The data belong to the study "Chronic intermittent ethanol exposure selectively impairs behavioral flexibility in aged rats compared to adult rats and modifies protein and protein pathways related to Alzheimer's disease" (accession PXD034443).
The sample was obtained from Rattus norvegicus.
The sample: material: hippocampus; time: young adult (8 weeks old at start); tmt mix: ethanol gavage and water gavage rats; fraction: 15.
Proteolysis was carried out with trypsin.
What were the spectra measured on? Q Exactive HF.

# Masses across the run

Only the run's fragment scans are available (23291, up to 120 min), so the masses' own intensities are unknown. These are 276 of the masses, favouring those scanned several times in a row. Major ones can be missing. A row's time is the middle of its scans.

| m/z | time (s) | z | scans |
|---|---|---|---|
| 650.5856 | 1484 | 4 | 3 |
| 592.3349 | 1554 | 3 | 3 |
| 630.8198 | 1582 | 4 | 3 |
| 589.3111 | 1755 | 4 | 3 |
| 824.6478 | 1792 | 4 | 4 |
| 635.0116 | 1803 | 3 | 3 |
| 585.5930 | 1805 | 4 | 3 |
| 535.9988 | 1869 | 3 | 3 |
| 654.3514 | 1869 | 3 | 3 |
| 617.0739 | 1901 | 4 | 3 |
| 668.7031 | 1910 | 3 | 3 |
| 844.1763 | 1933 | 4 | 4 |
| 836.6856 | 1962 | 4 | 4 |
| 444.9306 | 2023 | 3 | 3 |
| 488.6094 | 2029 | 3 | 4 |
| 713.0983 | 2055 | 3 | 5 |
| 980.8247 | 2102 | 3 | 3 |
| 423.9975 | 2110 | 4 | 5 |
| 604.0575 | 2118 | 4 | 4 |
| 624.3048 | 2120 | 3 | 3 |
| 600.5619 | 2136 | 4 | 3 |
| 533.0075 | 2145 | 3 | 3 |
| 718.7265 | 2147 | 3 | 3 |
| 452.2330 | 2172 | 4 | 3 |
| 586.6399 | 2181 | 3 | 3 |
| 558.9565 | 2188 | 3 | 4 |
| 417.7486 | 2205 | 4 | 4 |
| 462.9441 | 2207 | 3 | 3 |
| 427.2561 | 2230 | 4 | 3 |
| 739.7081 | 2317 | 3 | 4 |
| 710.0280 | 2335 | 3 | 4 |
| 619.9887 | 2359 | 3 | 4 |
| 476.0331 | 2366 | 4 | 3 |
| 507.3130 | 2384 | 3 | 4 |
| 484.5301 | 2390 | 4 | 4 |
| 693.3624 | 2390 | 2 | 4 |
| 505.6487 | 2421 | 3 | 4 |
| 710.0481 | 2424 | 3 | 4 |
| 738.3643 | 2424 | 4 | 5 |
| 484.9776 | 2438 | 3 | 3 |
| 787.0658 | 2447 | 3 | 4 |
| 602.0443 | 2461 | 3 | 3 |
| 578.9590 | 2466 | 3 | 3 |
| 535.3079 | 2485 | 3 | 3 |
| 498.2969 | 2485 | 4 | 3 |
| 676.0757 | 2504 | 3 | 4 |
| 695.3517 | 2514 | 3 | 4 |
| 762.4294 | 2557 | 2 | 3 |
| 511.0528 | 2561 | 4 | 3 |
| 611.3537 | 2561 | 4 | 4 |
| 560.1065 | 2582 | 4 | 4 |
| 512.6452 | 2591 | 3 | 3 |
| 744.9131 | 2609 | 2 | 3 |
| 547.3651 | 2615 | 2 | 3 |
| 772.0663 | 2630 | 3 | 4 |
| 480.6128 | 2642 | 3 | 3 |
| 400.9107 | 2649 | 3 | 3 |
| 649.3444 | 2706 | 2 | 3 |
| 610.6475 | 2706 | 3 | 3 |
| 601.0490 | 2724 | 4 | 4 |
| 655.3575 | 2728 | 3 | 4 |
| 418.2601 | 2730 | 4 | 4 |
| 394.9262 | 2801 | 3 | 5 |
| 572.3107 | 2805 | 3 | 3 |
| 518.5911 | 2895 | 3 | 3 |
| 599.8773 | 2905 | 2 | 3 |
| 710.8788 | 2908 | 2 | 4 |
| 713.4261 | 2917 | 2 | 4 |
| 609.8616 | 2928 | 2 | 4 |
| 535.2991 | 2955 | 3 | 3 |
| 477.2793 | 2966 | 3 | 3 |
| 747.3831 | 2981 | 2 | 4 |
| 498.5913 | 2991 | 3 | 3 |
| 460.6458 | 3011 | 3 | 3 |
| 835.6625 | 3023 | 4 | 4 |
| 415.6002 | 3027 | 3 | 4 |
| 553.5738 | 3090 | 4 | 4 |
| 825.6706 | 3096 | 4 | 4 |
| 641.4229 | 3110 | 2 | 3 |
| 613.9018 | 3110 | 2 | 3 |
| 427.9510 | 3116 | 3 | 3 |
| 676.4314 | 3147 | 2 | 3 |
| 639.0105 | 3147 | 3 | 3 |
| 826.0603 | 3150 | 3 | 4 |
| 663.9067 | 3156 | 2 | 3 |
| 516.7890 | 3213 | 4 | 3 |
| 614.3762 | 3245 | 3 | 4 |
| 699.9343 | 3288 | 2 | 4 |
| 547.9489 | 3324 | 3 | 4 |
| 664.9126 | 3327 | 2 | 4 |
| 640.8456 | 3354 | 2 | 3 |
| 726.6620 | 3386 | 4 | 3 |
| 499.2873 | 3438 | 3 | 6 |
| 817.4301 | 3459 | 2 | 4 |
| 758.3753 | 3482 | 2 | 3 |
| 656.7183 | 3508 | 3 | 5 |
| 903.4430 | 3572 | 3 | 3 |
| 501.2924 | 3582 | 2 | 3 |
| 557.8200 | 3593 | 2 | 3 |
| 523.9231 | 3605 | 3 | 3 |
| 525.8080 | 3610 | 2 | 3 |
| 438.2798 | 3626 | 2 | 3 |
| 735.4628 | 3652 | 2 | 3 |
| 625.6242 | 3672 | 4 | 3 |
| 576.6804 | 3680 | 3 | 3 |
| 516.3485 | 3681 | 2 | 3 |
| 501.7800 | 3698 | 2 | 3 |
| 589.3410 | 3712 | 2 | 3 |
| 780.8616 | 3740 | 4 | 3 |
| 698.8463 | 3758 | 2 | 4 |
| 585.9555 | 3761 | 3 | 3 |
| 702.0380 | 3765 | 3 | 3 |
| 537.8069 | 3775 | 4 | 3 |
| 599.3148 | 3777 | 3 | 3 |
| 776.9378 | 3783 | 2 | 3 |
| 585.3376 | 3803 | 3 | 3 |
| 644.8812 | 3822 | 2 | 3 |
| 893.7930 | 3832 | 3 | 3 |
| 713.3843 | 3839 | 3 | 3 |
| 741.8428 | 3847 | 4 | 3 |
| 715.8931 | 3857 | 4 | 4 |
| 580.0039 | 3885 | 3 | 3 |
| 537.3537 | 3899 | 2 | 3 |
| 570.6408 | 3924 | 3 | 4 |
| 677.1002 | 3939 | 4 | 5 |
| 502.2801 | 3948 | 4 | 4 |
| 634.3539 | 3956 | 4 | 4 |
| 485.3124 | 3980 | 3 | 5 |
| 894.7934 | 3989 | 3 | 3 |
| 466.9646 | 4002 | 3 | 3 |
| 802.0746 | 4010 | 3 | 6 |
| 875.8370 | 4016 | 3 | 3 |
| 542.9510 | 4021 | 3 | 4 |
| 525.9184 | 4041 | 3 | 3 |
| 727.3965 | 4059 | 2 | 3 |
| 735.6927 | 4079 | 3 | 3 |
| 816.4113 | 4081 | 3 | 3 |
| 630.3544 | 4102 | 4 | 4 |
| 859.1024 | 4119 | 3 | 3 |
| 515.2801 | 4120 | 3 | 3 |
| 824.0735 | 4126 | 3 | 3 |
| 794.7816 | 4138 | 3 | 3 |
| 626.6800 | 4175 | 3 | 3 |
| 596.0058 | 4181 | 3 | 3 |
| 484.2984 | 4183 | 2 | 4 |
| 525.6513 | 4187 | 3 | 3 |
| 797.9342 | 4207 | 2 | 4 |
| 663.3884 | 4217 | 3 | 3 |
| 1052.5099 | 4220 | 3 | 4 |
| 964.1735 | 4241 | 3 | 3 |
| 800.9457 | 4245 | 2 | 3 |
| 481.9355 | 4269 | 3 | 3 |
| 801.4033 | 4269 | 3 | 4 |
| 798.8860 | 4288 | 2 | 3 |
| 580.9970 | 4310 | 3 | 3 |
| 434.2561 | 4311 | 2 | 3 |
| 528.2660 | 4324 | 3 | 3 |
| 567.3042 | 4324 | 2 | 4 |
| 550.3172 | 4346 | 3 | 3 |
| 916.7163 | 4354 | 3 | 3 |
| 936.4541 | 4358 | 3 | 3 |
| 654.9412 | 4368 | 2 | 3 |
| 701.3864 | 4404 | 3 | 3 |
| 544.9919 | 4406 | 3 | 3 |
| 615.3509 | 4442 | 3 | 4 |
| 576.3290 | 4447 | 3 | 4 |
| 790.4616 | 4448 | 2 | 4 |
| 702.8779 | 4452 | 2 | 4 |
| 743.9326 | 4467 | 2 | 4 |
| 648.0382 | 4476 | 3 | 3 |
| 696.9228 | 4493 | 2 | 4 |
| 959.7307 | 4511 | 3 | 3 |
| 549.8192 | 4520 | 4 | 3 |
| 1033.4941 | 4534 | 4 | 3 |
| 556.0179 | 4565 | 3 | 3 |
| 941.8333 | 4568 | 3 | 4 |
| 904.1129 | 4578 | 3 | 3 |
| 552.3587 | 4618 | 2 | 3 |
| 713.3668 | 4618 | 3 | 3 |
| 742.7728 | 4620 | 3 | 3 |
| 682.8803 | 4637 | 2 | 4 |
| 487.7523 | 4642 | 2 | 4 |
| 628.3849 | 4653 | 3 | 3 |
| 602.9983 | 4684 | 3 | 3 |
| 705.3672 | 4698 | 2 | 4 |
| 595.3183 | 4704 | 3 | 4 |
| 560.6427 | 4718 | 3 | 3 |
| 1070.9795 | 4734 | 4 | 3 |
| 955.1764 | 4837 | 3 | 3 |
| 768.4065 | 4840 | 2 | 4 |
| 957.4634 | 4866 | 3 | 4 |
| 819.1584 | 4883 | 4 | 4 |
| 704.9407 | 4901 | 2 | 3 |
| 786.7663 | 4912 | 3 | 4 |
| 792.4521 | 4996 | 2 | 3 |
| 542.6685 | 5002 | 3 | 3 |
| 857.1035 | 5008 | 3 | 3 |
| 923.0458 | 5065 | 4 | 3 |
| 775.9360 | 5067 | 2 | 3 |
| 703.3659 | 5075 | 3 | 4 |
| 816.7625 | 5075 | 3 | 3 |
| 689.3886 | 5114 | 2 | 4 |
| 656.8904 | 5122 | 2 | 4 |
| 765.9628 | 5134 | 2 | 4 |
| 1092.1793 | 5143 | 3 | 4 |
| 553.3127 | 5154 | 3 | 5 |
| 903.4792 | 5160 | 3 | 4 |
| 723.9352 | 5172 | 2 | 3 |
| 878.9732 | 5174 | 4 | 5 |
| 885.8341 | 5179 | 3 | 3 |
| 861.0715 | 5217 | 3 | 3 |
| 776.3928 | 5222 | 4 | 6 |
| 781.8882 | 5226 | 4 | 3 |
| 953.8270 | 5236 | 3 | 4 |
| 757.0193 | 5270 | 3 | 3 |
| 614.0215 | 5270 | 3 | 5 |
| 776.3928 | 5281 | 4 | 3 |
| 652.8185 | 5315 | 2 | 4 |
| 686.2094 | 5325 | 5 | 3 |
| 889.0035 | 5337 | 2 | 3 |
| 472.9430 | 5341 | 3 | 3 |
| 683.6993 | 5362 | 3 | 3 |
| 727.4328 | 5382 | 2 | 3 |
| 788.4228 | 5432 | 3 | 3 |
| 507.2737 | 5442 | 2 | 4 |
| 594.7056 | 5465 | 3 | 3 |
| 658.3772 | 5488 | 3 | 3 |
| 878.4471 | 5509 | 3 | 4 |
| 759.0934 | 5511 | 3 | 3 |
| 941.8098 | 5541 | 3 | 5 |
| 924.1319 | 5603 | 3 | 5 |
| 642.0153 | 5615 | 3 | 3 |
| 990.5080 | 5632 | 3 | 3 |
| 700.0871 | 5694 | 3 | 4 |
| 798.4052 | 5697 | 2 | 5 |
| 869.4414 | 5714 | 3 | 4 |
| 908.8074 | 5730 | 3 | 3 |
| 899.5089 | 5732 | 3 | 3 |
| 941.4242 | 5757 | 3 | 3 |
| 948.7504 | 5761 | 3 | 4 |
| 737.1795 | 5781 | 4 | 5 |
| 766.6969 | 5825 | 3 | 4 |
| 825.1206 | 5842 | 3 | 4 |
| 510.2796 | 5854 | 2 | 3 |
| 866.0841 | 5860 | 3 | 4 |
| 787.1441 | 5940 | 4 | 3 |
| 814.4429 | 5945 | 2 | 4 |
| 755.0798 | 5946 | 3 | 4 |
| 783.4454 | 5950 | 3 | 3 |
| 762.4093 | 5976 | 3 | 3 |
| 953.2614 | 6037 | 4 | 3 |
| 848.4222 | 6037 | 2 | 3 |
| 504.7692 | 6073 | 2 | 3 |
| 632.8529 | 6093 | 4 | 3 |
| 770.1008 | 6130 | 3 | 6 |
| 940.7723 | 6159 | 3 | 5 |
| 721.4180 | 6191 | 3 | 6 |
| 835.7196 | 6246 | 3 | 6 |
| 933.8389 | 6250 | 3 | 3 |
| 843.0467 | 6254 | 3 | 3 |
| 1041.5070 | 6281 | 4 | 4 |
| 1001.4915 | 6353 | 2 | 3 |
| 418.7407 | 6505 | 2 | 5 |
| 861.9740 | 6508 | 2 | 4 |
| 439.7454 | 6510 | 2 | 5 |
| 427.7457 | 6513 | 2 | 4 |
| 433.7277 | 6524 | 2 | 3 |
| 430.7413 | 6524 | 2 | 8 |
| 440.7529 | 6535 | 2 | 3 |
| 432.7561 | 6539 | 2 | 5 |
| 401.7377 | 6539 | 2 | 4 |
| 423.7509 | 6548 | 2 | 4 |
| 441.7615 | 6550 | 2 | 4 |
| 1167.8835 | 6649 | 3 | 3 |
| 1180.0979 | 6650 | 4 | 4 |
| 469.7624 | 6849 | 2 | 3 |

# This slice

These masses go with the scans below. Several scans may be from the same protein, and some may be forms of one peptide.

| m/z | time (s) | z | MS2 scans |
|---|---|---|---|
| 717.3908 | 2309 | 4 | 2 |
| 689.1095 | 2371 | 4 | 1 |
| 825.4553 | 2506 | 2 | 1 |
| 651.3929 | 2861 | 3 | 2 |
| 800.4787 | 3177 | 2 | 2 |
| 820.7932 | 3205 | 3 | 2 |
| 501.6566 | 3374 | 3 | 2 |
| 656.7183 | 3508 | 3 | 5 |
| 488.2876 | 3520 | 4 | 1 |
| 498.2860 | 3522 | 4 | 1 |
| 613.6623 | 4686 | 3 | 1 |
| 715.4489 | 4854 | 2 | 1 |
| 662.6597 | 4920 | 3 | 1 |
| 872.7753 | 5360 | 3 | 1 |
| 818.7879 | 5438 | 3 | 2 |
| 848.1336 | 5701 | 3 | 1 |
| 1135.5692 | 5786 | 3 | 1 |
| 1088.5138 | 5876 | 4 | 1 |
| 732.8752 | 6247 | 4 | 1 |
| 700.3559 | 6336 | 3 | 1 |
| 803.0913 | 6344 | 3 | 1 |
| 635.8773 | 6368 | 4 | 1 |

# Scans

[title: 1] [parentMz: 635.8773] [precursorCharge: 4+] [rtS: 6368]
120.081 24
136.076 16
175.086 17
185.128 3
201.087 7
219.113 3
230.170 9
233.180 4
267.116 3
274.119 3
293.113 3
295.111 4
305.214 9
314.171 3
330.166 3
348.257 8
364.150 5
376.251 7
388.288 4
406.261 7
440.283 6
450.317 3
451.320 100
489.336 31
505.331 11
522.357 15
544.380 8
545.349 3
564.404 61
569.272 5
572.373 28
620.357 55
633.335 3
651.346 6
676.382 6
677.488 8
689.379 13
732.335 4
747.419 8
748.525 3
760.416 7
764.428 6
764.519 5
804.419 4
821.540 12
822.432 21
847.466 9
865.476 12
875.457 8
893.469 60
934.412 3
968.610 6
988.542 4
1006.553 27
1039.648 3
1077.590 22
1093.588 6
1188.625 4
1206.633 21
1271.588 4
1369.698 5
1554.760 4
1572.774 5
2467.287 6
Identified fragments:
451.320 → y1+ +K[TMTpro]
522.357 → y2+ +A
748.525 → y4+ +LL
651.346 → b3+ +[TMTpro]-MQS
764.428 → b4+ +L
865.476 → b5+ +T
1093.588 → b7+ +LD
505.331 → y2-NH3+
633.335 → b3-H2O+
847.466 → b5-H2O+
330.166 → internal TLD
305.214 → cleaved tag
Candidate: [TMTpro]-MQSLTLDVLGTSELLLAK[TMTpro]
Estimated probability: 90%

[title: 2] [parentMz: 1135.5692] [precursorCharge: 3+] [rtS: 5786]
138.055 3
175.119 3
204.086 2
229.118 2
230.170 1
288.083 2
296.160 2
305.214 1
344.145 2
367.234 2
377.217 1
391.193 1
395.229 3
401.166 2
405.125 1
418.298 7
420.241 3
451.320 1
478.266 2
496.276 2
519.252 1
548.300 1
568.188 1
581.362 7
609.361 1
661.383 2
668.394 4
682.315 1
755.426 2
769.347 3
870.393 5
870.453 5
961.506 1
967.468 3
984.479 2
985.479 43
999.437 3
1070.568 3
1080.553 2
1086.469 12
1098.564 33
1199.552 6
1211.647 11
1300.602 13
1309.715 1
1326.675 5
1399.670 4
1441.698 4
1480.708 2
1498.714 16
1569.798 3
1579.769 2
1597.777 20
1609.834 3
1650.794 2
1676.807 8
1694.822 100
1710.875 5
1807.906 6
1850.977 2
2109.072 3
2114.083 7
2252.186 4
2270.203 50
Identified fragments:
175.119 → y1+ +R
391.193 → y3+ +SE
519.252 → y4+ +Q
682.315 → y5+ +Y
769.347 → y6+ +S
870.393 → y7+ +T
999.437 → y8+ +E
1086.469 → y9+ +S
1199.552 → y10+ +L
1300.602 → y11+ +T
1399.670 → y12+ +V
1694.822 → y15+ +PPT
418.298 → b1+ +[TMTpro]-I
581.362 → b2+ +Y
668.394 → b3+ +S
755.426 → b4+ +S
870.453 → b5+ +D
985.479 → b6+ +D
1098.564 → b7+ +I
1211.647 → b8+ +L
1326.675 → b9+ +D
1441.698 → b10+ +D
1498.714 → b11+ +G
1597.777 → b12+ +V
1710.875 → b13+ +L
1676.807 → y15-H2O+
967.468 → b6-H2O+
1080.553 → b7-H2O+
1480.708 → b11-H2O+
1579.769 → b12-H2O+
1070.568 → a7+
1569.798 → a12+
229.118 → internal DI
288.083 → internal DDG
296.160 → internal PPT
344.145 → internal DDI
367.234 → internal GVLP
395.229 → internal PPTV
401.166 → internal LDDG
405.125 → internal SSDD
496.276 → internal PPTVT
609.361 → internal PPTVTL
305.214 → cleaved tag
Candidate: [TMTpro]-IYSSDDILDDGVLPPTVTLSETSYQSER
Estimated probability: 99%

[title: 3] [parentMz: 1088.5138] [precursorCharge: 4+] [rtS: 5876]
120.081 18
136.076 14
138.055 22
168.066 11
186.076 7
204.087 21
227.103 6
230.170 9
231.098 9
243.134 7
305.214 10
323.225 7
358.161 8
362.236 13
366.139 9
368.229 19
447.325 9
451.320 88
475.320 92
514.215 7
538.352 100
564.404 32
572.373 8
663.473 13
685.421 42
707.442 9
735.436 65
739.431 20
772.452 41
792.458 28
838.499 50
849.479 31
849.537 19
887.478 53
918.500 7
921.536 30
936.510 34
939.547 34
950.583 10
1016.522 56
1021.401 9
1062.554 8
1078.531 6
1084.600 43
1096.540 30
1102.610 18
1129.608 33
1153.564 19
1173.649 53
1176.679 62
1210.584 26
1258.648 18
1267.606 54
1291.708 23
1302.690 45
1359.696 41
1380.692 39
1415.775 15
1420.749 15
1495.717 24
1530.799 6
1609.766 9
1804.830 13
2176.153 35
Identified fragments: no ion series assigned
Candidate: not identified

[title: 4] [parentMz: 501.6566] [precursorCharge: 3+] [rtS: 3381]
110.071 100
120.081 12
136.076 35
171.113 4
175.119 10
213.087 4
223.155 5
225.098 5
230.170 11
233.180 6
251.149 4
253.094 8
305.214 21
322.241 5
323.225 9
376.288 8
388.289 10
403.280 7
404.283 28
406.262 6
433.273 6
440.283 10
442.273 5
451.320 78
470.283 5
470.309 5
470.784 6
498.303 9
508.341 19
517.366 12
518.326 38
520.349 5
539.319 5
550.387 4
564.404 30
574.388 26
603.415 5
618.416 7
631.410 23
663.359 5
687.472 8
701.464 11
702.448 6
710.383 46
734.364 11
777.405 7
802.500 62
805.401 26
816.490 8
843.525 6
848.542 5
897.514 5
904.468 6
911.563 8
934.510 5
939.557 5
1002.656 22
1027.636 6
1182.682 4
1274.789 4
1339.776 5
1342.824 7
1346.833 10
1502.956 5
Identified fragments:
451.320 → y1+ +K[TMTpro]
564.404 → y2+ +I
701.464 → y3+ +H
816.490 → y4+ +D
404.283 → b1+ +[TMTpro]-V
517.366 → b2+ +I
574.388 → b3+ +G
687.472 → b4+ +I
802.500 → b5+ +D
939.557 → b6+ +H
470.283 → b6++
911.563 → y5-H2O+
376.288 → a1+
1502.956 → precursor+
171.113 → internal IG
223.155 → internal HI-CO
225.098 → internal DH-CO
251.149 → internal HI
253.094 → internal DH
110.071 → immonium H
305.214 → cleaved tag
470.784 → b6++ iso1
Candidate: [TMTpro]-VIGIDHIK[TMTpro]
Estimated probability: 99%

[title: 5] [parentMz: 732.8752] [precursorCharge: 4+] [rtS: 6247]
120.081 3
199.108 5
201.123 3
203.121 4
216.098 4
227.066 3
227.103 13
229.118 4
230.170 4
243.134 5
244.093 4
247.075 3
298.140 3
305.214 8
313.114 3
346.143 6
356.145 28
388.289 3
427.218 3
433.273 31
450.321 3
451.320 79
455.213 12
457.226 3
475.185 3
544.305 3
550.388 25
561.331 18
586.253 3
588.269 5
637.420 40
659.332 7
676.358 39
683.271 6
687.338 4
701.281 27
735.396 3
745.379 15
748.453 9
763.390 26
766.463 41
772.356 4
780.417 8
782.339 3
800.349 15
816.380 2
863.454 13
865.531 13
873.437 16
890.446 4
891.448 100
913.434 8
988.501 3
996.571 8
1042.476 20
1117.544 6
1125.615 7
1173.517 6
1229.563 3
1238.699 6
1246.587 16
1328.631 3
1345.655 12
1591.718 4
Identified fragments:
451.320 → y1+ +K[TMTpro]
550.388 → y2+ +V
637.420 → y3+ +S
766.463 → y4+ +E
865.531 → y5+ +V
996.571 → y6+ +M
1125.615 → y7+ +E
1238.699 → y8+ +L
433.273 → b1+ +[TMTpro]-Q
561.331 → b2+ +Q
676.358 → b3+ +D
763.390 → b4+ +S
891.448 → b5+ +Q
988.501 → b6+ +P
1117.544 → b7+ +E
1246.587 → b8+ +E
1345.655 → b9+ +V
1591.718 → b11+ +MD
748.453 → y4-H2O+
544.305 → b2-NH3+
659.332 → b3-NH3+
745.379 → b4-H2O+
873.437 → b5-H2O+
1229.563 → b8-NH3+
1328.631 → b9-NH3+
735.396 → a4+
863.454 → a5+
199.108 → internal PE-CO
201.123 → internal EV-CO
216.098 → internal SQ
227.103 → internal PE
229.118 → internal EV
243.134 → internal LE
244.093 → internal QD
247.075 → internal MD
346.143 → internal VMD
356.145 → internal PEE
455.213 → internal PEEV
457.226 → internal DVLE
475.185 → internal EVMD
586.253 → internal PEEVM
701.281 → internal PEEVMD
305.214 → cleaved tag
Candidate: [TMTpro]-QQDSQPEEVMDVLEMVESVK[TMTpro]
Estimated probability: 99%

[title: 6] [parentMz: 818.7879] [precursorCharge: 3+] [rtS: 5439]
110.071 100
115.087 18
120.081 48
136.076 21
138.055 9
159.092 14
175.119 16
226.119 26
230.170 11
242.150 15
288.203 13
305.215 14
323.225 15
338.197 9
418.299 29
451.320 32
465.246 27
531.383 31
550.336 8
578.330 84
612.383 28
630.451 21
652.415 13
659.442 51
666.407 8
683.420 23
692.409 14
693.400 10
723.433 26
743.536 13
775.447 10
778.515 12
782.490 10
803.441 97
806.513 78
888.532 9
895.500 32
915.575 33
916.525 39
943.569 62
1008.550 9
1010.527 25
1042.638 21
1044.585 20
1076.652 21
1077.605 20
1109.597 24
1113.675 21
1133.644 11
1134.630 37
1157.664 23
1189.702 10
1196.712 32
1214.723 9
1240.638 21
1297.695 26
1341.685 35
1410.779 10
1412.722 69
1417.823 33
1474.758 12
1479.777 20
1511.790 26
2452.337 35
Identified fragments:
175.119 → y1+ +R
652.415 → y6+
895.500 → y8+ +NE
1010.527 → y9+ +D
1109.597 → y10+ +V
1240.638 → y11+ +M
1341.685 → y12+ +T
1412.722 → y13+ +A
1511.790 → y14+ +V
418.299 → b1+ +[TMTpro]-L
531.383 → b2+ +L
659.442 → b3+ +Q
806.513 → b4+ +F
943.569 → b5+ +H
1042.638 → b6+ +V
1113.675 → b7+ +A
1214.723 → b8+ +T
1196.712 → b8-H2O+
778.515 → a4+
915.575 → a5+
242.150 → internal LQ
110.071 → immonium H
120.081 → immonium F
305.215 → cleaved tag
Candidate: [TMTpro]-LLQFHVATMVDNELPGLPR
Estimated probability: 99%

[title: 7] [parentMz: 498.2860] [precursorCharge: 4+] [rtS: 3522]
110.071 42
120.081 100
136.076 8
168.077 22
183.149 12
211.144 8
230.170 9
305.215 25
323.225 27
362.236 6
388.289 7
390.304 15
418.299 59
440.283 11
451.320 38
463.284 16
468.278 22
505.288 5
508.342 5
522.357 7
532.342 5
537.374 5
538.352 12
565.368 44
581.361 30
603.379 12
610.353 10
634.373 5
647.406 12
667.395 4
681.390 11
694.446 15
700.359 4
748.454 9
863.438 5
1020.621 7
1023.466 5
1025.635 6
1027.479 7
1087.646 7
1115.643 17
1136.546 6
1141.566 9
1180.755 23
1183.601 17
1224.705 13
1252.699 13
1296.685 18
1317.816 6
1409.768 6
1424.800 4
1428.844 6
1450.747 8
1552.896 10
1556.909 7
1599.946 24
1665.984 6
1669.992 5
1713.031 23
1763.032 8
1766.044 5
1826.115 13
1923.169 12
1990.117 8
Identified fragments: no ion series assigned
Candidate: no confident match

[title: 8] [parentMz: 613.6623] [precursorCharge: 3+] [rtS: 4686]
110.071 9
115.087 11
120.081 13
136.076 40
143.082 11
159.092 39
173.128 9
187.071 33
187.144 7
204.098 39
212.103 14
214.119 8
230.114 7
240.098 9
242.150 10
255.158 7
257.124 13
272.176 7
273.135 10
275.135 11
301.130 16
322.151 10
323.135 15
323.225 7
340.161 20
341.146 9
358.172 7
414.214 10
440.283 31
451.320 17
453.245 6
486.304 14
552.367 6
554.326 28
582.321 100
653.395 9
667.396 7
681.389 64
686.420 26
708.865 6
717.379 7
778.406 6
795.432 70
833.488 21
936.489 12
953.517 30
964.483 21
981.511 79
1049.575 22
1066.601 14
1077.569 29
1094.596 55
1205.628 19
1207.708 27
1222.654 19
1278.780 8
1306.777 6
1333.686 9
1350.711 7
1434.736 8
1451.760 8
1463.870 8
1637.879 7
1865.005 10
Identified fragments:
204.098 → y2+ +AN
275.135 → y3+ +A
582.321 → b2+ +[TMTpro]-NY
681.389 → b3+ +V
795.432 → b4+ +N
981.511 → b5+ +W
1094.596 → b6+ +I
1222.654 → b7+ +Q
1350.711 → b8+ +Q
1451.760 → b9+ +T
187.071 → y2-NH3+
257.124 → y3-H2O+
778.406 → b4-NH3+
964.483 → b5-NH3+
1077.569 → b6-NH3+
1205.628 → b7-NH3+
1333.686 → b8-NH3+
1434.736 → b9-NH3+
554.326 → a2+
653.395 → a3+
953.517 → a5+
1066.601 → a6+
115.087 → internal AA-CO
143.082 → internal AA
212.103 → internal QT-H2O
214.119 → internal VN
230.114 → internal QT
242.150 → internal IQ
273.135 → internal NW-CO
301.130 → internal NW
340.161 → internal QQT-H2O
358.172 → internal QQT
414.214 → internal NWI
136.076 → immonium Y
159.092 → immonium W
Candidate: [TMTpro]-NYVNWIQQTIAAN
Estimated probability: 99%

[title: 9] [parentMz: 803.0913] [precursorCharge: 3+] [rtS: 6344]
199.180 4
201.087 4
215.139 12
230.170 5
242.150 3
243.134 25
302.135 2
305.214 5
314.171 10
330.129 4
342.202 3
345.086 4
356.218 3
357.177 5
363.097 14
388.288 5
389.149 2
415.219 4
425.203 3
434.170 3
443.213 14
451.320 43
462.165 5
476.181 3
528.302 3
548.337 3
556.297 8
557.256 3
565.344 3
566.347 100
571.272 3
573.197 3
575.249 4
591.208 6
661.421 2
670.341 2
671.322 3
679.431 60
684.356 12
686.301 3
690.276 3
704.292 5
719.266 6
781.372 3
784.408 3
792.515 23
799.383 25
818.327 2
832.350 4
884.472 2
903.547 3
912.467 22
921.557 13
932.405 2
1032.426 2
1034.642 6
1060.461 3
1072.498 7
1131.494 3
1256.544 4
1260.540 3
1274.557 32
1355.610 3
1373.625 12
Identified fragments:
451.320 → y1+ +K[TMTpro]
566.347 → y2+ +D
679.431 → y3+ +L
792.515 → y4+ +L
921.557 → y5+ +E
1034.642 → y6+ +L
243.134 → b2+ +IE
314.171 → b3+ +A
443.213 → b4+ +E
556.297 → b5+ +L
684.356 → b6+ +Q
799.383 → b7+ +D
912.467 → b8+ +I
1072.498 → b9+ +C[Carbamidomethyl]
1274.557 → b11+ +SD
1373.625 → b12+ +V
548.337 → y2-H2O+
661.421 → y3-H2O+
903.547 → y5-H2O+
425.203 → b4-H2O+
781.372 → b7-H2O+
1256.544 → b11-H2O+
1355.610 → b12-H2O+
215.139 → a2+
415.219 → a4+
528.302 → a5+
884.472 → a8+
201.087 → internal EA
242.150 → internal LQ
302.135 → internal SDV
330.129 → internal EAE
342.202 → internal VLE
345.086 → internal C[Carbamidomethyl]SD-H2O
356.218 → internal LEL
357.177 → internal LQD
363.097 → internal C[Carbamidomethyl]SD
389.149 → internal DIC[Carbamidomethyl]
462.165 → internal C[Carbamidomethyl]SDV
476.181 → internal DIC[Carbamidomethyl]S
305.214 → cleaved tag
Candidate: IEAELQDIC[Carbamidomethyl]SDVLELLDK[TMTpro]
Estimated probability: 99%

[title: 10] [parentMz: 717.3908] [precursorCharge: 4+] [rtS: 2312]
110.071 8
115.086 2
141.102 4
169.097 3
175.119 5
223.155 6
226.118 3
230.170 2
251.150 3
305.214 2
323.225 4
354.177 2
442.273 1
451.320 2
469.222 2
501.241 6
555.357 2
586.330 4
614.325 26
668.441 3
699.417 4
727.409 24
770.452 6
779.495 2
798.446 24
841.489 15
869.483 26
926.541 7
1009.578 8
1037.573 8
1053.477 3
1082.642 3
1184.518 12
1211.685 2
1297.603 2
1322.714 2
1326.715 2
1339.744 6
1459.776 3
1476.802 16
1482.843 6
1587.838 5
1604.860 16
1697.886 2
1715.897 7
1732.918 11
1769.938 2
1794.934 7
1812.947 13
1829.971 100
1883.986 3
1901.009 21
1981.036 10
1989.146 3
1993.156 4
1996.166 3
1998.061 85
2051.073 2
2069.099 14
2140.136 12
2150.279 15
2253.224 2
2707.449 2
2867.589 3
Identified fragments:
175.119 → y1+ +R
926.541 → y10+
1082.642 → y11+ +R
1211.685 → y12+ +E
1339.744 → y13+ +Q
1476.802 → y14+ +H
1604.860 → y15+ +Q
1732.918 → y16+ +Q
1829.971 → y17+ +P
1901.009 → y18+ +A
1998.061 → y19+ +P
2069.099 → y20+ +A
2140.136 → y21+ +A
2253.224 → y22+ +L
501.241 → b5+
614.325 → b6+ +I
727.409 → b7+ +L
798.446 → b8+ +A
869.483 → b9+ +A
1037.573 → b11+ +PA
1322.714 → y13-NH3+
1459.776 → y14-NH3+
1587.838 → y15-NH3+
1715.897 → y16-NH3+
1812.947 → y17-NH3+
1883.986 → y18-NH3+
1981.036 → y19-NH3+
2051.073 → y20-H2O+
586.330 → a6+
699.417 → a7+
770.452 → a8+
841.489 → a9+
1009.578 → a11+
141.102 → internal AP-CO
169.097 → internal AP
226.118 → internal PQ
354.177 → internal PQQ
110.071 → immonium H
Candidate: RGAESILAAPAPQQHQERPGAVAIGSVR
Estimated probability: 99%

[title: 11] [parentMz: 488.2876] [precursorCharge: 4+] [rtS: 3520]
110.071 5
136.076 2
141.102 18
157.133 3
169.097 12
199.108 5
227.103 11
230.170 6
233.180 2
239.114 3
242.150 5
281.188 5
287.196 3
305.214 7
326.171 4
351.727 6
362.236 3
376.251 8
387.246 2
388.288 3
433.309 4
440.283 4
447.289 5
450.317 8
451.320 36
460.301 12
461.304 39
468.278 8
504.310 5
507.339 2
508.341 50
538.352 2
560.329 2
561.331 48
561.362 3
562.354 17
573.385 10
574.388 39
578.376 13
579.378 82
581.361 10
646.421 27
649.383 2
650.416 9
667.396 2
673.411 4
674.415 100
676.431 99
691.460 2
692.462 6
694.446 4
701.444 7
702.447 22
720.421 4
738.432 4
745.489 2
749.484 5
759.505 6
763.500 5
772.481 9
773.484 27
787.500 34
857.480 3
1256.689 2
Identified fragments: no ion series assigned
Candidate: unknown

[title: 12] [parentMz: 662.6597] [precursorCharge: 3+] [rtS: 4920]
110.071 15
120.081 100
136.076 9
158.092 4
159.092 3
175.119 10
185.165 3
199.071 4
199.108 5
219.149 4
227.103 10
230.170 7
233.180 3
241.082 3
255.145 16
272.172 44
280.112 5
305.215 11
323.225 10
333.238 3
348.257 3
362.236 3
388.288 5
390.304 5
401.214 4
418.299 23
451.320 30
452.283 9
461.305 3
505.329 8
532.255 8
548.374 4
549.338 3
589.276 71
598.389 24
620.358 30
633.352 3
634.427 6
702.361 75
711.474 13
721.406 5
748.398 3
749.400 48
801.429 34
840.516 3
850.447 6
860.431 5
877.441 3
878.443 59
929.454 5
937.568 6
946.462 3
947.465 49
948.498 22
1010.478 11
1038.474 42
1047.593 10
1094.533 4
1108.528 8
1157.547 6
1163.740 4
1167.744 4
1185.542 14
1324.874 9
Identified fragments:
175.119 → y1+ +R
272.172 → y2+ +P
401.214 → y3+ +E
532.255 → y4+ +M
589.276 → y5+ +G
702.361 → y6+ +L
801.429 → y7+ +V
948.498 → y8+ +F
1108.528 → y9+ +C[Carbamidomethyl]
418.299 → b1+ +[TMTpro]-I
505.329 → b2+ +S
620.358 → b3+ +D
749.400 → b4+ +E
878.443 → b5+ +E
1038.474 → b6+ +C[Carbamidomethyl]
1185.542 → b7+ +F
158.092 → y1-NH3+
255.145 → y2-NH3+
860.431 → b5-H2O+
390.304 → a1+
721.406 → a4+
850.447 → a5+
1010.478 → a6+
1157.547 → a7+
199.108 → internal EP-CO
227.103 → internal EP
120.081 → immonium F
305.215 → cleaved tag
Candidate: [TMTpro]-ISDEEC[Carbamidomethyl]FVLGMEPR
Estimated probability: 99%

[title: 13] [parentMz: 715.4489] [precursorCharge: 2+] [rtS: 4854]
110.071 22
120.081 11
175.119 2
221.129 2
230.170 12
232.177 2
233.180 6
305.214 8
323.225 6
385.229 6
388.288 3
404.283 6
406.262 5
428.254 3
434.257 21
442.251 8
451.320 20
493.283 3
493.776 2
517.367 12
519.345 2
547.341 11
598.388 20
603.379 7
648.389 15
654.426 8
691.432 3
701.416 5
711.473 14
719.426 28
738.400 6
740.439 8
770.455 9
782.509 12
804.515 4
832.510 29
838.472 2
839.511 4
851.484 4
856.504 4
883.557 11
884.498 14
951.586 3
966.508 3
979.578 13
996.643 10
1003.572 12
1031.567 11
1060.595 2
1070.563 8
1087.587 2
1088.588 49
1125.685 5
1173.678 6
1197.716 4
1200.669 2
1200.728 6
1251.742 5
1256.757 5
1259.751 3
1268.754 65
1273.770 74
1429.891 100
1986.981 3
Identified fragments:
451.320 → y1+ +K[TMTpro]
598.388 → y2+ +F
711.473 → y3+ +L
782.509 → y4+ +A
883.557 → y5+ +T
996.643 → y6+ +L
434.257 → b1+ +[TMTpro]-E
547.341 → b2+ +L
648.389 → b3+ +T
719.426 → b4+ +A
832.510 → b5+ +L
979.578 → b6+ +F
701.416 → b4-H2O+
406.262 → a1+
519.345 → a2+
691.432 → a4+
804.515 → a5+
951.586 → a6+
1429.891 → precursor+
120.081 → immonium F
305.214 → cleaved tag
Candidate: [TMTpro]-ELTALFK[TMTpro]
Estimated probability: 99%

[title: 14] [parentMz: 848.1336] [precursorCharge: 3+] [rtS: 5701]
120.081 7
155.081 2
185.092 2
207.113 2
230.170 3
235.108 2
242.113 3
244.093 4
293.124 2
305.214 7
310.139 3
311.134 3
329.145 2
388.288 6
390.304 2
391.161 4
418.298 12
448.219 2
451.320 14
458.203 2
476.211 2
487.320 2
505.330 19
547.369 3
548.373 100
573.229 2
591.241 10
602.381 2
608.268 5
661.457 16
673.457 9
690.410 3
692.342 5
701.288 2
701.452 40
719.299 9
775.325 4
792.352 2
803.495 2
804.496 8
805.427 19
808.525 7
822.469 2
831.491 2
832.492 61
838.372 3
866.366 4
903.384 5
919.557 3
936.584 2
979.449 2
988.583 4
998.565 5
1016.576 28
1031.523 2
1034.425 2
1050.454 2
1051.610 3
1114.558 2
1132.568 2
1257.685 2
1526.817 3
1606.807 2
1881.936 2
Identified fragments:
451.320 → y1+ +K[TMTpro]
548.373 → y2+ +P
661.457 → y3+ +L
808.525 → y4+ +F
936.584 → y5+ +Q
1051.610 → y6+ +D
1526.817 → y11+
418.298 → b1+ +[TMTpro]-L
505.330 → b2+ +S
602.381 → b3+ +P
701.452 → b4+ +V
832.492 → b5+ +M
1016.576 → b7+ +PS
1257.685 → b10+ +PGS
1606.807 → b13+ +SFD
1881.936 → b15+ +QF
919.557 → y5-NH3+
487.320 → b2-H2O+
998.565 → b7-H2O+
390.304 → a1+
673.457 → a4+
804.496 → a5+
988.583 → a7+
155.081 → internal PG
185.092 → internal SP
207.113 → internal SF-CO
235.108 → internal SF
242.113 → internal SPG
244.093 → internal DQ
329.145 → internal SPGS
391.161 → internal FDQ
476.211 → internal PGSSF
591.241 → internal PGSSFD
120.081 → immonium F
305.214 → cleaved tag
Candidate: [TMTpro]-LSPVMPSPGSSFDQFLPK[TMTpro]
Estimated probability: 99%

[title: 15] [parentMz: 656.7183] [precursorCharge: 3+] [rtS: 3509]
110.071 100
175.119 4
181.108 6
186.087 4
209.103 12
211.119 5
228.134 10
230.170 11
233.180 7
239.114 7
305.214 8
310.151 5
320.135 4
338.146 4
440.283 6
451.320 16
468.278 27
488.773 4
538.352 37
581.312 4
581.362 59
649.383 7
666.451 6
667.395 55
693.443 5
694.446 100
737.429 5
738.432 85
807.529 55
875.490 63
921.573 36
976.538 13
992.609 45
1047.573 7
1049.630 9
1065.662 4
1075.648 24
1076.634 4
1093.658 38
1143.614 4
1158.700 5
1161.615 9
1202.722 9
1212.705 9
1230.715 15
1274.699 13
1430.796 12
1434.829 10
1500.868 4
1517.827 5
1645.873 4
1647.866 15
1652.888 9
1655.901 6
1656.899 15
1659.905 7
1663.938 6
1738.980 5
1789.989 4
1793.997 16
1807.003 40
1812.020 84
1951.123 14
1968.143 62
Identified fragments:
451.320 → y1+ +K[TMTpro]
538.352 → y2+ +S
667.395 → y3+ +E
738.432 → y4+ +A
875.490 → y5+ +H
976.538 → y6+ +T
488.773 → y6++
1047.573 → y7+ +A
1161.615 → y8+ +N
581.312 → y8++
1274.699 → y9+ +L
1500.868 → y11+ +LI
468.278 → b1+ +[TMTpro]-Y
581.362 → b2+ +L
694.446 → b3+ +I
807.529 → b4+ +L
921.573 → b5+ +N
992.609 → b6+ +A
1093.658 → b7+ +T
1230.715 → b8+ +H
1430.796 → b10+ +AE
1517.827 → b11+ +S
649.383 → y3-H2O+
1143.614 → y8-H2O+
1075.648 → b7-H2O+
1076.634 → b7-NH3+
1212.705 → b8-H2O+
440.283 → a1+
666.451 → a3+
1065.662 → a7+
1202.722 → a8+
1968.143 → precursor+
181.108 → internal HA-CO
186.087 → internal NA
209.103 → internal HA
211.119 → internal TH-CO
228.134 → internal LN
239.114 → internal TH
310.151 → internal ATH
320.135 → internal HAE-H2O
338.146 → internal HAE
110.071 → immonium H
305.214 → cleaved tag
Candidate: [TMTpro]-YLILNATHAESK[TMTpro]
Estimated probability: 99%

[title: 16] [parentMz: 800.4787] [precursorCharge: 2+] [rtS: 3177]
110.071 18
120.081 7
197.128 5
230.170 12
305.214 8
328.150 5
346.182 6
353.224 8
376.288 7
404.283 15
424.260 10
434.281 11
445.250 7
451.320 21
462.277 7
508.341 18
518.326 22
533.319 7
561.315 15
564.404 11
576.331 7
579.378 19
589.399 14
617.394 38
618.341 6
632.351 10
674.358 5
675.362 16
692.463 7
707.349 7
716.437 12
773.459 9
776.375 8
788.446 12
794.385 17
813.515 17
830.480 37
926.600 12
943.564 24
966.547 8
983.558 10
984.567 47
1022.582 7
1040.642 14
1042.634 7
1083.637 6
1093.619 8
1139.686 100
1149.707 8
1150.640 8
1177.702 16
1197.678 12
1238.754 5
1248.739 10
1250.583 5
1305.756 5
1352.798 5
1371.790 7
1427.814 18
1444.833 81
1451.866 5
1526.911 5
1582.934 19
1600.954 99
Identified fragments: no ion series assigned
Candidate: not identified

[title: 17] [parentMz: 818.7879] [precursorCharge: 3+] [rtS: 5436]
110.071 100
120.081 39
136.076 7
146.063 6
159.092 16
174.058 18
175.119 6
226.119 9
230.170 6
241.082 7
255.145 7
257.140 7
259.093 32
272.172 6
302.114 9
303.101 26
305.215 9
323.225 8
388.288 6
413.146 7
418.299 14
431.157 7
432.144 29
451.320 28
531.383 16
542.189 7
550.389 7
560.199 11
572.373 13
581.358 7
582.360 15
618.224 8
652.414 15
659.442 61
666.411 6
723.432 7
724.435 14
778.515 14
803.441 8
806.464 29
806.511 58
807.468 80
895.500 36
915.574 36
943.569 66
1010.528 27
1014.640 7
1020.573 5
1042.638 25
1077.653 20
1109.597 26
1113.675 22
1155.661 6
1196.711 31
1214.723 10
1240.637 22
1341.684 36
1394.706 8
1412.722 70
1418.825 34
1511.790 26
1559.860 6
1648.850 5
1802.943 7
Same precursor as scan 6 and at about the same time. Shared peaks include scan 6's y6+, y8+, y9+, y10+, y11+, y12+, y13+ and y14+.
Identified fragments:
175.119 → y1+ +R
272.172 → y2+ +P
652.414 → y6+
895.500 → y8+ +NE
1010.528 → y9+ +D
1109.597 → y10+ +V
1240.637 → y11+ +M
1341.684 → y12+ +T
1412.722 → y13+ +A
1511.790 → y14+ +V
1648.850 → y15+ +H
418.299 → b1+ +[TMTpro]-L
531.383 → b2+ +L
659.442 → b3+ +Q
806.511 → b4+ +F
943.569 → b5+ +H
1042.638 → b6+ +V
1113.675 → b7+ +A
1214.723 → b8+ +T
1559.860 → b11+ +MVD
1802.943 → b13+ +NE
255.145 → y2-NH3+
1394.706 → y13-H2O+
1196.711 → b8-H2O+
778.515 → a4+
915.574 → a5+
1014.640 → a6+
110.071 → immonium H
120.081 → immonium F
305.215 → cleaved tag
Candidate: [TMTpro]-LLQFHVATMVDNELPGLPR
Estimated probability: 99%

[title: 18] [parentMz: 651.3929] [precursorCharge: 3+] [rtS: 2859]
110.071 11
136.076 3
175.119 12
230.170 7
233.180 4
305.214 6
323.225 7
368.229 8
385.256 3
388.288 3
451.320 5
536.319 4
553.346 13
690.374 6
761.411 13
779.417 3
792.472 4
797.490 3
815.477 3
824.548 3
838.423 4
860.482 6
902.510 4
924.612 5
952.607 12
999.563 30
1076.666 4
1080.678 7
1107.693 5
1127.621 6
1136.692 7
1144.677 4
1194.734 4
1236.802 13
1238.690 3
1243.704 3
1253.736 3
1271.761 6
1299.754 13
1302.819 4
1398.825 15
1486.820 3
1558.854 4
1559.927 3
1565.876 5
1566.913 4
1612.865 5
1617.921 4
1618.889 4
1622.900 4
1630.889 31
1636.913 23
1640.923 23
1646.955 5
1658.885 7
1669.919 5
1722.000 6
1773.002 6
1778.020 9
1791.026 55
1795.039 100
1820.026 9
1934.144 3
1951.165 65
Identified fragments:
175.119 → y1+ +R
385.256 → y3+ +PL
553.346 → y5+ +PA
815.477 → y7+ +YV
902.510 → y8+ +S
999.563 → y9+ +P
1127.621 → y10+ +Q
1559.927 → y11+ +K[TMTpro]
824.548 → b2+ +[TMTpro]-SK[TMTpro]
952.607 → b3+ +Q
1136.692 → b5+ +PS
1299.754 → b6+ +Y
1398.825 → b7+ +V
1566.913 → b9+ +PA
368.229 → y3-NH3+
536.319 → y5-NH3+
924.612 → a3+
1271.761 → a6+
1951.165 → precursor+
136.076 → immonium Y
305.214 → cleaved tag
Candidate: [TMTpro]-SK[TMTpro]QPSYVPAPLR isolated at M+1
Estimated probability: 99%

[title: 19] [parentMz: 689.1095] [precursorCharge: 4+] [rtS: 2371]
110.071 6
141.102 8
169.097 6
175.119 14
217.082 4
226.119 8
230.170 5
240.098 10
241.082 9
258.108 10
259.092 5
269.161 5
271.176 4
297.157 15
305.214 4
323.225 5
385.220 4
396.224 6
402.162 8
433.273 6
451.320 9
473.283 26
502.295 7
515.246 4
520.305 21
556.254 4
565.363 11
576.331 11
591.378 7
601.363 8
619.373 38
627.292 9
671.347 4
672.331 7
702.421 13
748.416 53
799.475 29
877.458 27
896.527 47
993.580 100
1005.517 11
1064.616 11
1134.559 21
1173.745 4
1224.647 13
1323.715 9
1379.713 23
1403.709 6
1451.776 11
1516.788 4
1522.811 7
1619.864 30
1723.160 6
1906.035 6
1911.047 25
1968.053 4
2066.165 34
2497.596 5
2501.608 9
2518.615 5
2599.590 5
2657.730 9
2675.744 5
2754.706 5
Identified fragments:
451.320 → y1+ +K[TMTpro]
565.363 → y2+ +N
702.421 → y3+ +H
799.475 → y4+ +P
896.527 → y5+ +P
993.580 → y6+ +P
1064.616 → y7+ +A
1224.647 → y8+ +C[Carbamidomethyl]
1323.715 → y9+ +V
1451.776 → y11+ +GA
1522.811 → y12+ +A
1619.864 → y13+ +P
433.273 → b2+ +[TMTpro]-GA
520.305 → b3+ +S
619.373 → b4+ +V
748.416 → b5+ +E
877.458 → b6+ +E
1005.517 → b7+ +Q
1134.559 → b8+ +E
502.295 → b3-H2O+
601.363 → b4-H2O+
591.378 → a4+
141.102 → internal PA-CO
169.097 → internal PA
226.119 → internal PAG
240.098 → internal EQ-H2O
241.082 → internal EE-H2O
258.108 → internal EQ
259.092 → internal EE
297.157 → internal PAGA
396.224 → internal PAGAV
556.254 → internal PAGAVC[Carbamidomethyl]
110.071 → immonium H
305.214 → cleaved tag
Candidate: [TMTpro]-GASVEEQEPAGAVC[Carbamidomethyl]APPPHNK[TMTpro]
Estimated probability: 99%

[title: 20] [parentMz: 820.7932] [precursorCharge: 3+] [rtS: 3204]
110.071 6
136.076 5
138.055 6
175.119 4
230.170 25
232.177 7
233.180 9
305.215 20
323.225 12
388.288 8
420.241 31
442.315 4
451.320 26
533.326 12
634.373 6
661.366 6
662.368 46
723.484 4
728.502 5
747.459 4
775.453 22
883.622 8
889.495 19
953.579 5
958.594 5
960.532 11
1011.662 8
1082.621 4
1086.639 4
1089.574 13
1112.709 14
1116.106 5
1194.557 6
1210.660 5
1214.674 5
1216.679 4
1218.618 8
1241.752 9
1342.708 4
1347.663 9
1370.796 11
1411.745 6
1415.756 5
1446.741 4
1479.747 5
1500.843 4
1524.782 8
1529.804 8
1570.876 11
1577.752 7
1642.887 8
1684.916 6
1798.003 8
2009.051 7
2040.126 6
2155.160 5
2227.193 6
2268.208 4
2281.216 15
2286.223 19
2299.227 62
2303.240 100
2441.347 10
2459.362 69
Identified fragments:
451.320 → y1+ +K[TMTpro]
883.622 → y2+ +K[TMTpro]
442.315 → y2++
1500.843 → y7+
420.241 → b1+ +[TMTpro]-D
533.326 → b2+ +L
662.368 → b3+ +E
775.453 → b4+ +I
889.495 → b5+ +N
960.532 → b6+ +A
1089.574 → b7+ +E
1218.618 → b8+ +E
1347.663 → b9+ +E
1577.752 → b11+ +TE
634.373 → a3+
747.459 → a4+
305.215 → cleaved tag
Candidate: [TMTpro]-DLEINAEEETEK[TMTpro]K[TMTpro]
Estimated probability: 99%

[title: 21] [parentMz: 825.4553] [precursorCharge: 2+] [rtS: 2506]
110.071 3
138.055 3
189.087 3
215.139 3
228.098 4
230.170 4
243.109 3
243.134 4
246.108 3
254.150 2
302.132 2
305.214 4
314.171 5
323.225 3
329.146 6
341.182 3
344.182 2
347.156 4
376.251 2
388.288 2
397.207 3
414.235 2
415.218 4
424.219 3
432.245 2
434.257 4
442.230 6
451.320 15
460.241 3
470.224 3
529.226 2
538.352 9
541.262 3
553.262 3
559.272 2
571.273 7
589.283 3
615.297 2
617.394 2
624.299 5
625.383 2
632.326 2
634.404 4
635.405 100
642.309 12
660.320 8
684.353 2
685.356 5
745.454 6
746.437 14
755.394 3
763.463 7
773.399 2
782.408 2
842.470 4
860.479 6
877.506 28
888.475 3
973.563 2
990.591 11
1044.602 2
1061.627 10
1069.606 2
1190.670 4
Identified fragments:
451.320 → y1+ +K[TMTpro]
538.352 → y2+ +S
635.405 → y3+ +P
763.463 → y4+ +Q
877.506 → y5+ +N
990.591 → y6+ +I
1061.627 → y7+ +A
1190.670 → y8+ +E
189.087 → b2+ +TS
246.108 → b3+ +G
347.156 → b4+ +T
460.241 → b5+ +L
589.283 → b6+ +E
660.320 → b7+ +A
773.399 → b8+ +I
617.394 → y3-H2O+
745.454 → y4-H2O+
746.437 → y4-NH3+
860.479 → y5-NH3+
973.563 → y6-NH3+
1044.602 → y7-NH3+
228.098 → b3-H2O+
329.146 → b4-H2O+
442.230 → b5-H2O+
571.273 → b6-H2O+
642.309 → b7-H2O+
755.394 → b8-H2O+
432.245 → a5+
632.326 → a7+
215.139 → internal TL
243.109 → internal NQ
243.134 → internal LE
314.171 → internal LEA
344.182 → internal TLE
415.218 → internal TLEA
305.214 → cleaved tag
Candidate: TSGTLEAINQPSK[TMTpro]
Estimated probability: 99%

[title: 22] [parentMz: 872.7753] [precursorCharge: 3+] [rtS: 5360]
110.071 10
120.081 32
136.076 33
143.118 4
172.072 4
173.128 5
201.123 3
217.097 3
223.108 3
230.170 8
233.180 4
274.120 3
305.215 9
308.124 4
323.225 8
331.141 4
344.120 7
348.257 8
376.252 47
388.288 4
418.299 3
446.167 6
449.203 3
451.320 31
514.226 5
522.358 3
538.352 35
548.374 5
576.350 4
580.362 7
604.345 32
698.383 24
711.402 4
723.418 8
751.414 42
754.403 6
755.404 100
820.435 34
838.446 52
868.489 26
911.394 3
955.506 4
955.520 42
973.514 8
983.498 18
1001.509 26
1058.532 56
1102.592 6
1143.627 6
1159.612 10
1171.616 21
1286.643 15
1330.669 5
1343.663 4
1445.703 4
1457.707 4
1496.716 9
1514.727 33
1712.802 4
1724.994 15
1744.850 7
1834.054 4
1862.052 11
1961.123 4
Identified fragments:
451.320 → y1+ +K[TMTpro]
538.352 → y2+ +S
698.383 → y3+ +C[Carbamidomethyl]
755.404 → y4+ +G
868.489 → y5+ +L
955.520 → y6+ +S
1102.592 → y7+ +F
1159.612 → y8+ +G
1330.669 → y10+ +GN
1445.703 → y11+ +D
376.252 → b1+ +[TMTpro]-A
604.345 → b3+ +PM
751.414 → b4+ +F
838.446 → b5+ +S
1001.509 → b6+ +Y
1058.532 → b7+ +G
1171.616 → b8+ +I
1286.643 → b9+ +D
1343.663 → b10+ +G
1457.707 → b11+ +N
1514.727 → b12+ +G
820.435 → b5-H2O+
983.498 → b6-H2O+
1496.716 → b12-H2O+
348.257 → a1+
576.350 → a3+
723.418 → a4+
973.514 → a6+
1143.627 → a8+
172.072 → internal GN
173.128 → internal SL-CO
201.123 → internal SL
308.124 → internal SYG
344.120 → internal DGNG
449.203 → internal YGID
120.081 → immonium F
136.076 → immonium Y
305.215 → cleaved tag
Candidate: [TMTpro]-APMFSYGIDGNGFSLGC[Carbamidomethyl]SK[TMTpro]
Estimated probability: 99%

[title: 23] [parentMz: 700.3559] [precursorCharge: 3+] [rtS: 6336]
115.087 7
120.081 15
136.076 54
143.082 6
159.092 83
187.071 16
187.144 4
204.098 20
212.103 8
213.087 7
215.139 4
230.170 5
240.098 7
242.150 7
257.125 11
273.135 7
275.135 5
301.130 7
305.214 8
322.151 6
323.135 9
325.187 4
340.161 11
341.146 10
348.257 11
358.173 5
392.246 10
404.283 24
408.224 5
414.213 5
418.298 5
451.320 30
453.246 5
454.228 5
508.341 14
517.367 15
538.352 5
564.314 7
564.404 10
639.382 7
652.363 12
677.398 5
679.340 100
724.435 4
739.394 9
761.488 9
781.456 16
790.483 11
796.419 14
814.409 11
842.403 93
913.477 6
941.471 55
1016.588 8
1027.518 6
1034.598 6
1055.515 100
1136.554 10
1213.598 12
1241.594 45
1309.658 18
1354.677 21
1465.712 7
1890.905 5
Against scan 8, this peptide measures about 260.08 Da heavier. Recurring here: that scan's y2+ and y3+. Shifted by that mass: that scan's b2+ to 842.403 (b4+ here), b3+ to 941.471 (b5+ here), b4+ to 1055.515 (b6+ here), b5+ to 1241.594 (b7+ here), b6+ to 1354.677 (b8+ here).
Identified fragments:
204.098 → y2+ +AN
275.135 → y3+ +A
404.283 → b1+ +[TMTpro]-V
564.314 → b2+ +C[Carbamidomethyl]
679.340 → b3+ +N[Deamidated]
842.403 → b4+ +Y
941.471 → b5+ +V
1055.515 → b6+ +N
1241.594 → b7+ +W
1354.677 → b8+ +I
187.071 → y2-NH3+
257.125 → y3-H2O+
1027.518 → y9-NH3+
1465.712 → b9-NH3+
814.409 → a4+
913.477 → a5+
1213.598 → a7+
115.087 → internal AA-CO
143.082 → internal AA
187.144 → internal TI-CO
215.139 → internal TI
242.150 → internal IQ
273.135 → internal NW-CO
301.130 → internal NW
340.161 → internal QQT-H2O
358.173 → internal QQT
414.213 → internal NWI
136.076 → immonium Y
159.092 → immonium W
305.214 → cleaved tag
Candidate: [TMTpro]-VC[Carbamidomethyl]N[Deamidated]YVNWIQQTIAAN
Estimated probability: 99%

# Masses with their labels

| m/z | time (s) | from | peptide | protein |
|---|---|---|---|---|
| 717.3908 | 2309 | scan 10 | RGAESILAAPAPQQHQERPGAVAIGSVR | Atxn2l |
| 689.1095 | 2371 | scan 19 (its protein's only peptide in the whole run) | [TMTpro]-GASVEEQEPAGAVC[Carbamidomethyl]APPPHNK[TMTpro] | Abr (rests on one peptide) |
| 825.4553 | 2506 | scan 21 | TSGTLEAINQPSK[TMTpro] | Asap2 |
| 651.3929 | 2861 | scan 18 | [TMTpro]-SK[TMTpro]QPSYVPAPLR isolated at M+1 | Lmo7 |
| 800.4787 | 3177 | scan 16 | unknown | - |
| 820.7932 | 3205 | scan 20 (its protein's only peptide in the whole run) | [TMTpro]-DLEINAEEETEK[TMTpro]K[TMTpro] | Ank3 (rests on one peptide) |
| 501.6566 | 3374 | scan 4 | [TMTpro]-VIGIDHIK[TMTpro] | Pcmt1 |
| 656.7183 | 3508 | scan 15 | [TMTpro]-YLILNATHAESK[TMTpro] | Ywhab |
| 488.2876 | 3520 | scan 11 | unknown | - |
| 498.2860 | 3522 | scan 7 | unknown | - |
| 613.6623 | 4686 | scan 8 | [TMTpro]-NYVNWIQQTIAAN | Trypsin (P00761) of Sus scrofa, a contaminant |
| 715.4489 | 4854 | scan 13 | [TMTpro]-ELTALFK[TMTpro] | Asap2 |
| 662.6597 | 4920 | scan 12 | [TMTpro]-ISDEEC[Carbamidomethyl]FVLGMEPR | Polr2a |
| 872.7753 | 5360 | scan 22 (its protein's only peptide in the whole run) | [TMTpro]-APMFSYGIDGNGFSLGC[Carbamidomethyl]SK[TMTpro] | Zdhhc20 (rests on one peptide) |
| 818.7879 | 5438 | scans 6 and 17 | [TMTpro]-LLQFHVATMVDNELPGLPR | Polr2a |
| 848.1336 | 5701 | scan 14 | [TMTpro]-LSPVMPSPGSSFDQFLPK[TMTpro] | Lmo7 |
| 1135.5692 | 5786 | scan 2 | [TMTpro]-IYSSDDILDDGVLPPTVTLSETSYQSER | Lmo7 |
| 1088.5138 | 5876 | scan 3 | unknown | - |
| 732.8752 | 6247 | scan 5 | [TMTpro]-QQDSQPEEVMDVLEMVESVK[TMTpro] | Pnn |
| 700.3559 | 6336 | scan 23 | [TMTpro]-VC[Carbamidomethyl]N[Deamidated]YVNWIQQTIAAN | Trypsin (P00761) of Sus scrofa, a contaminant |
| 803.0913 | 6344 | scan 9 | IEAELQDIC[Carbamidomethyl]SDVLELLDK[TMTpro] | Ywhab |
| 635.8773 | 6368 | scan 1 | [TMTpro]-MQSLTLDVLGTSELLLAK[TMTpro] | Asap2 |

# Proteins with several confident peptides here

- Scans 1, 13 and 21: 3 peptides of ArfGAP with SH3 domain, ankyrin repeat and PH domain 2 (Asap2, A0A8I6GLF1). These scans cover residues 107-113, 476-493 and 856-868 of its 1003 residues.
- Scans 2, 14 and 18: 3 peptides of LIM domain 7 (Lmo7, A0ABK0LP56). These scans cover residues 266-277, 354-371 and 749-776 of its 1729 residues.
- Scans 6, 12 and 17: 2 peptides of DNA-directed RNA polymerase subunit (Polr2a, D4A5A6). These scans cover residues 228-241 and 309-327 of its 1970 residues.
- Scans 8 and 23: 2 peptides of Trypsin (P00761, Sus scrofa), a common contaminant. These scans cover residues 217-231 of its 231 residues.
- Scans 9 and 15: 2 peptides of 14-3-3 protein beta/alpha (Ywhab, P35213). These scans cover residues 88-117 of its 246 residues.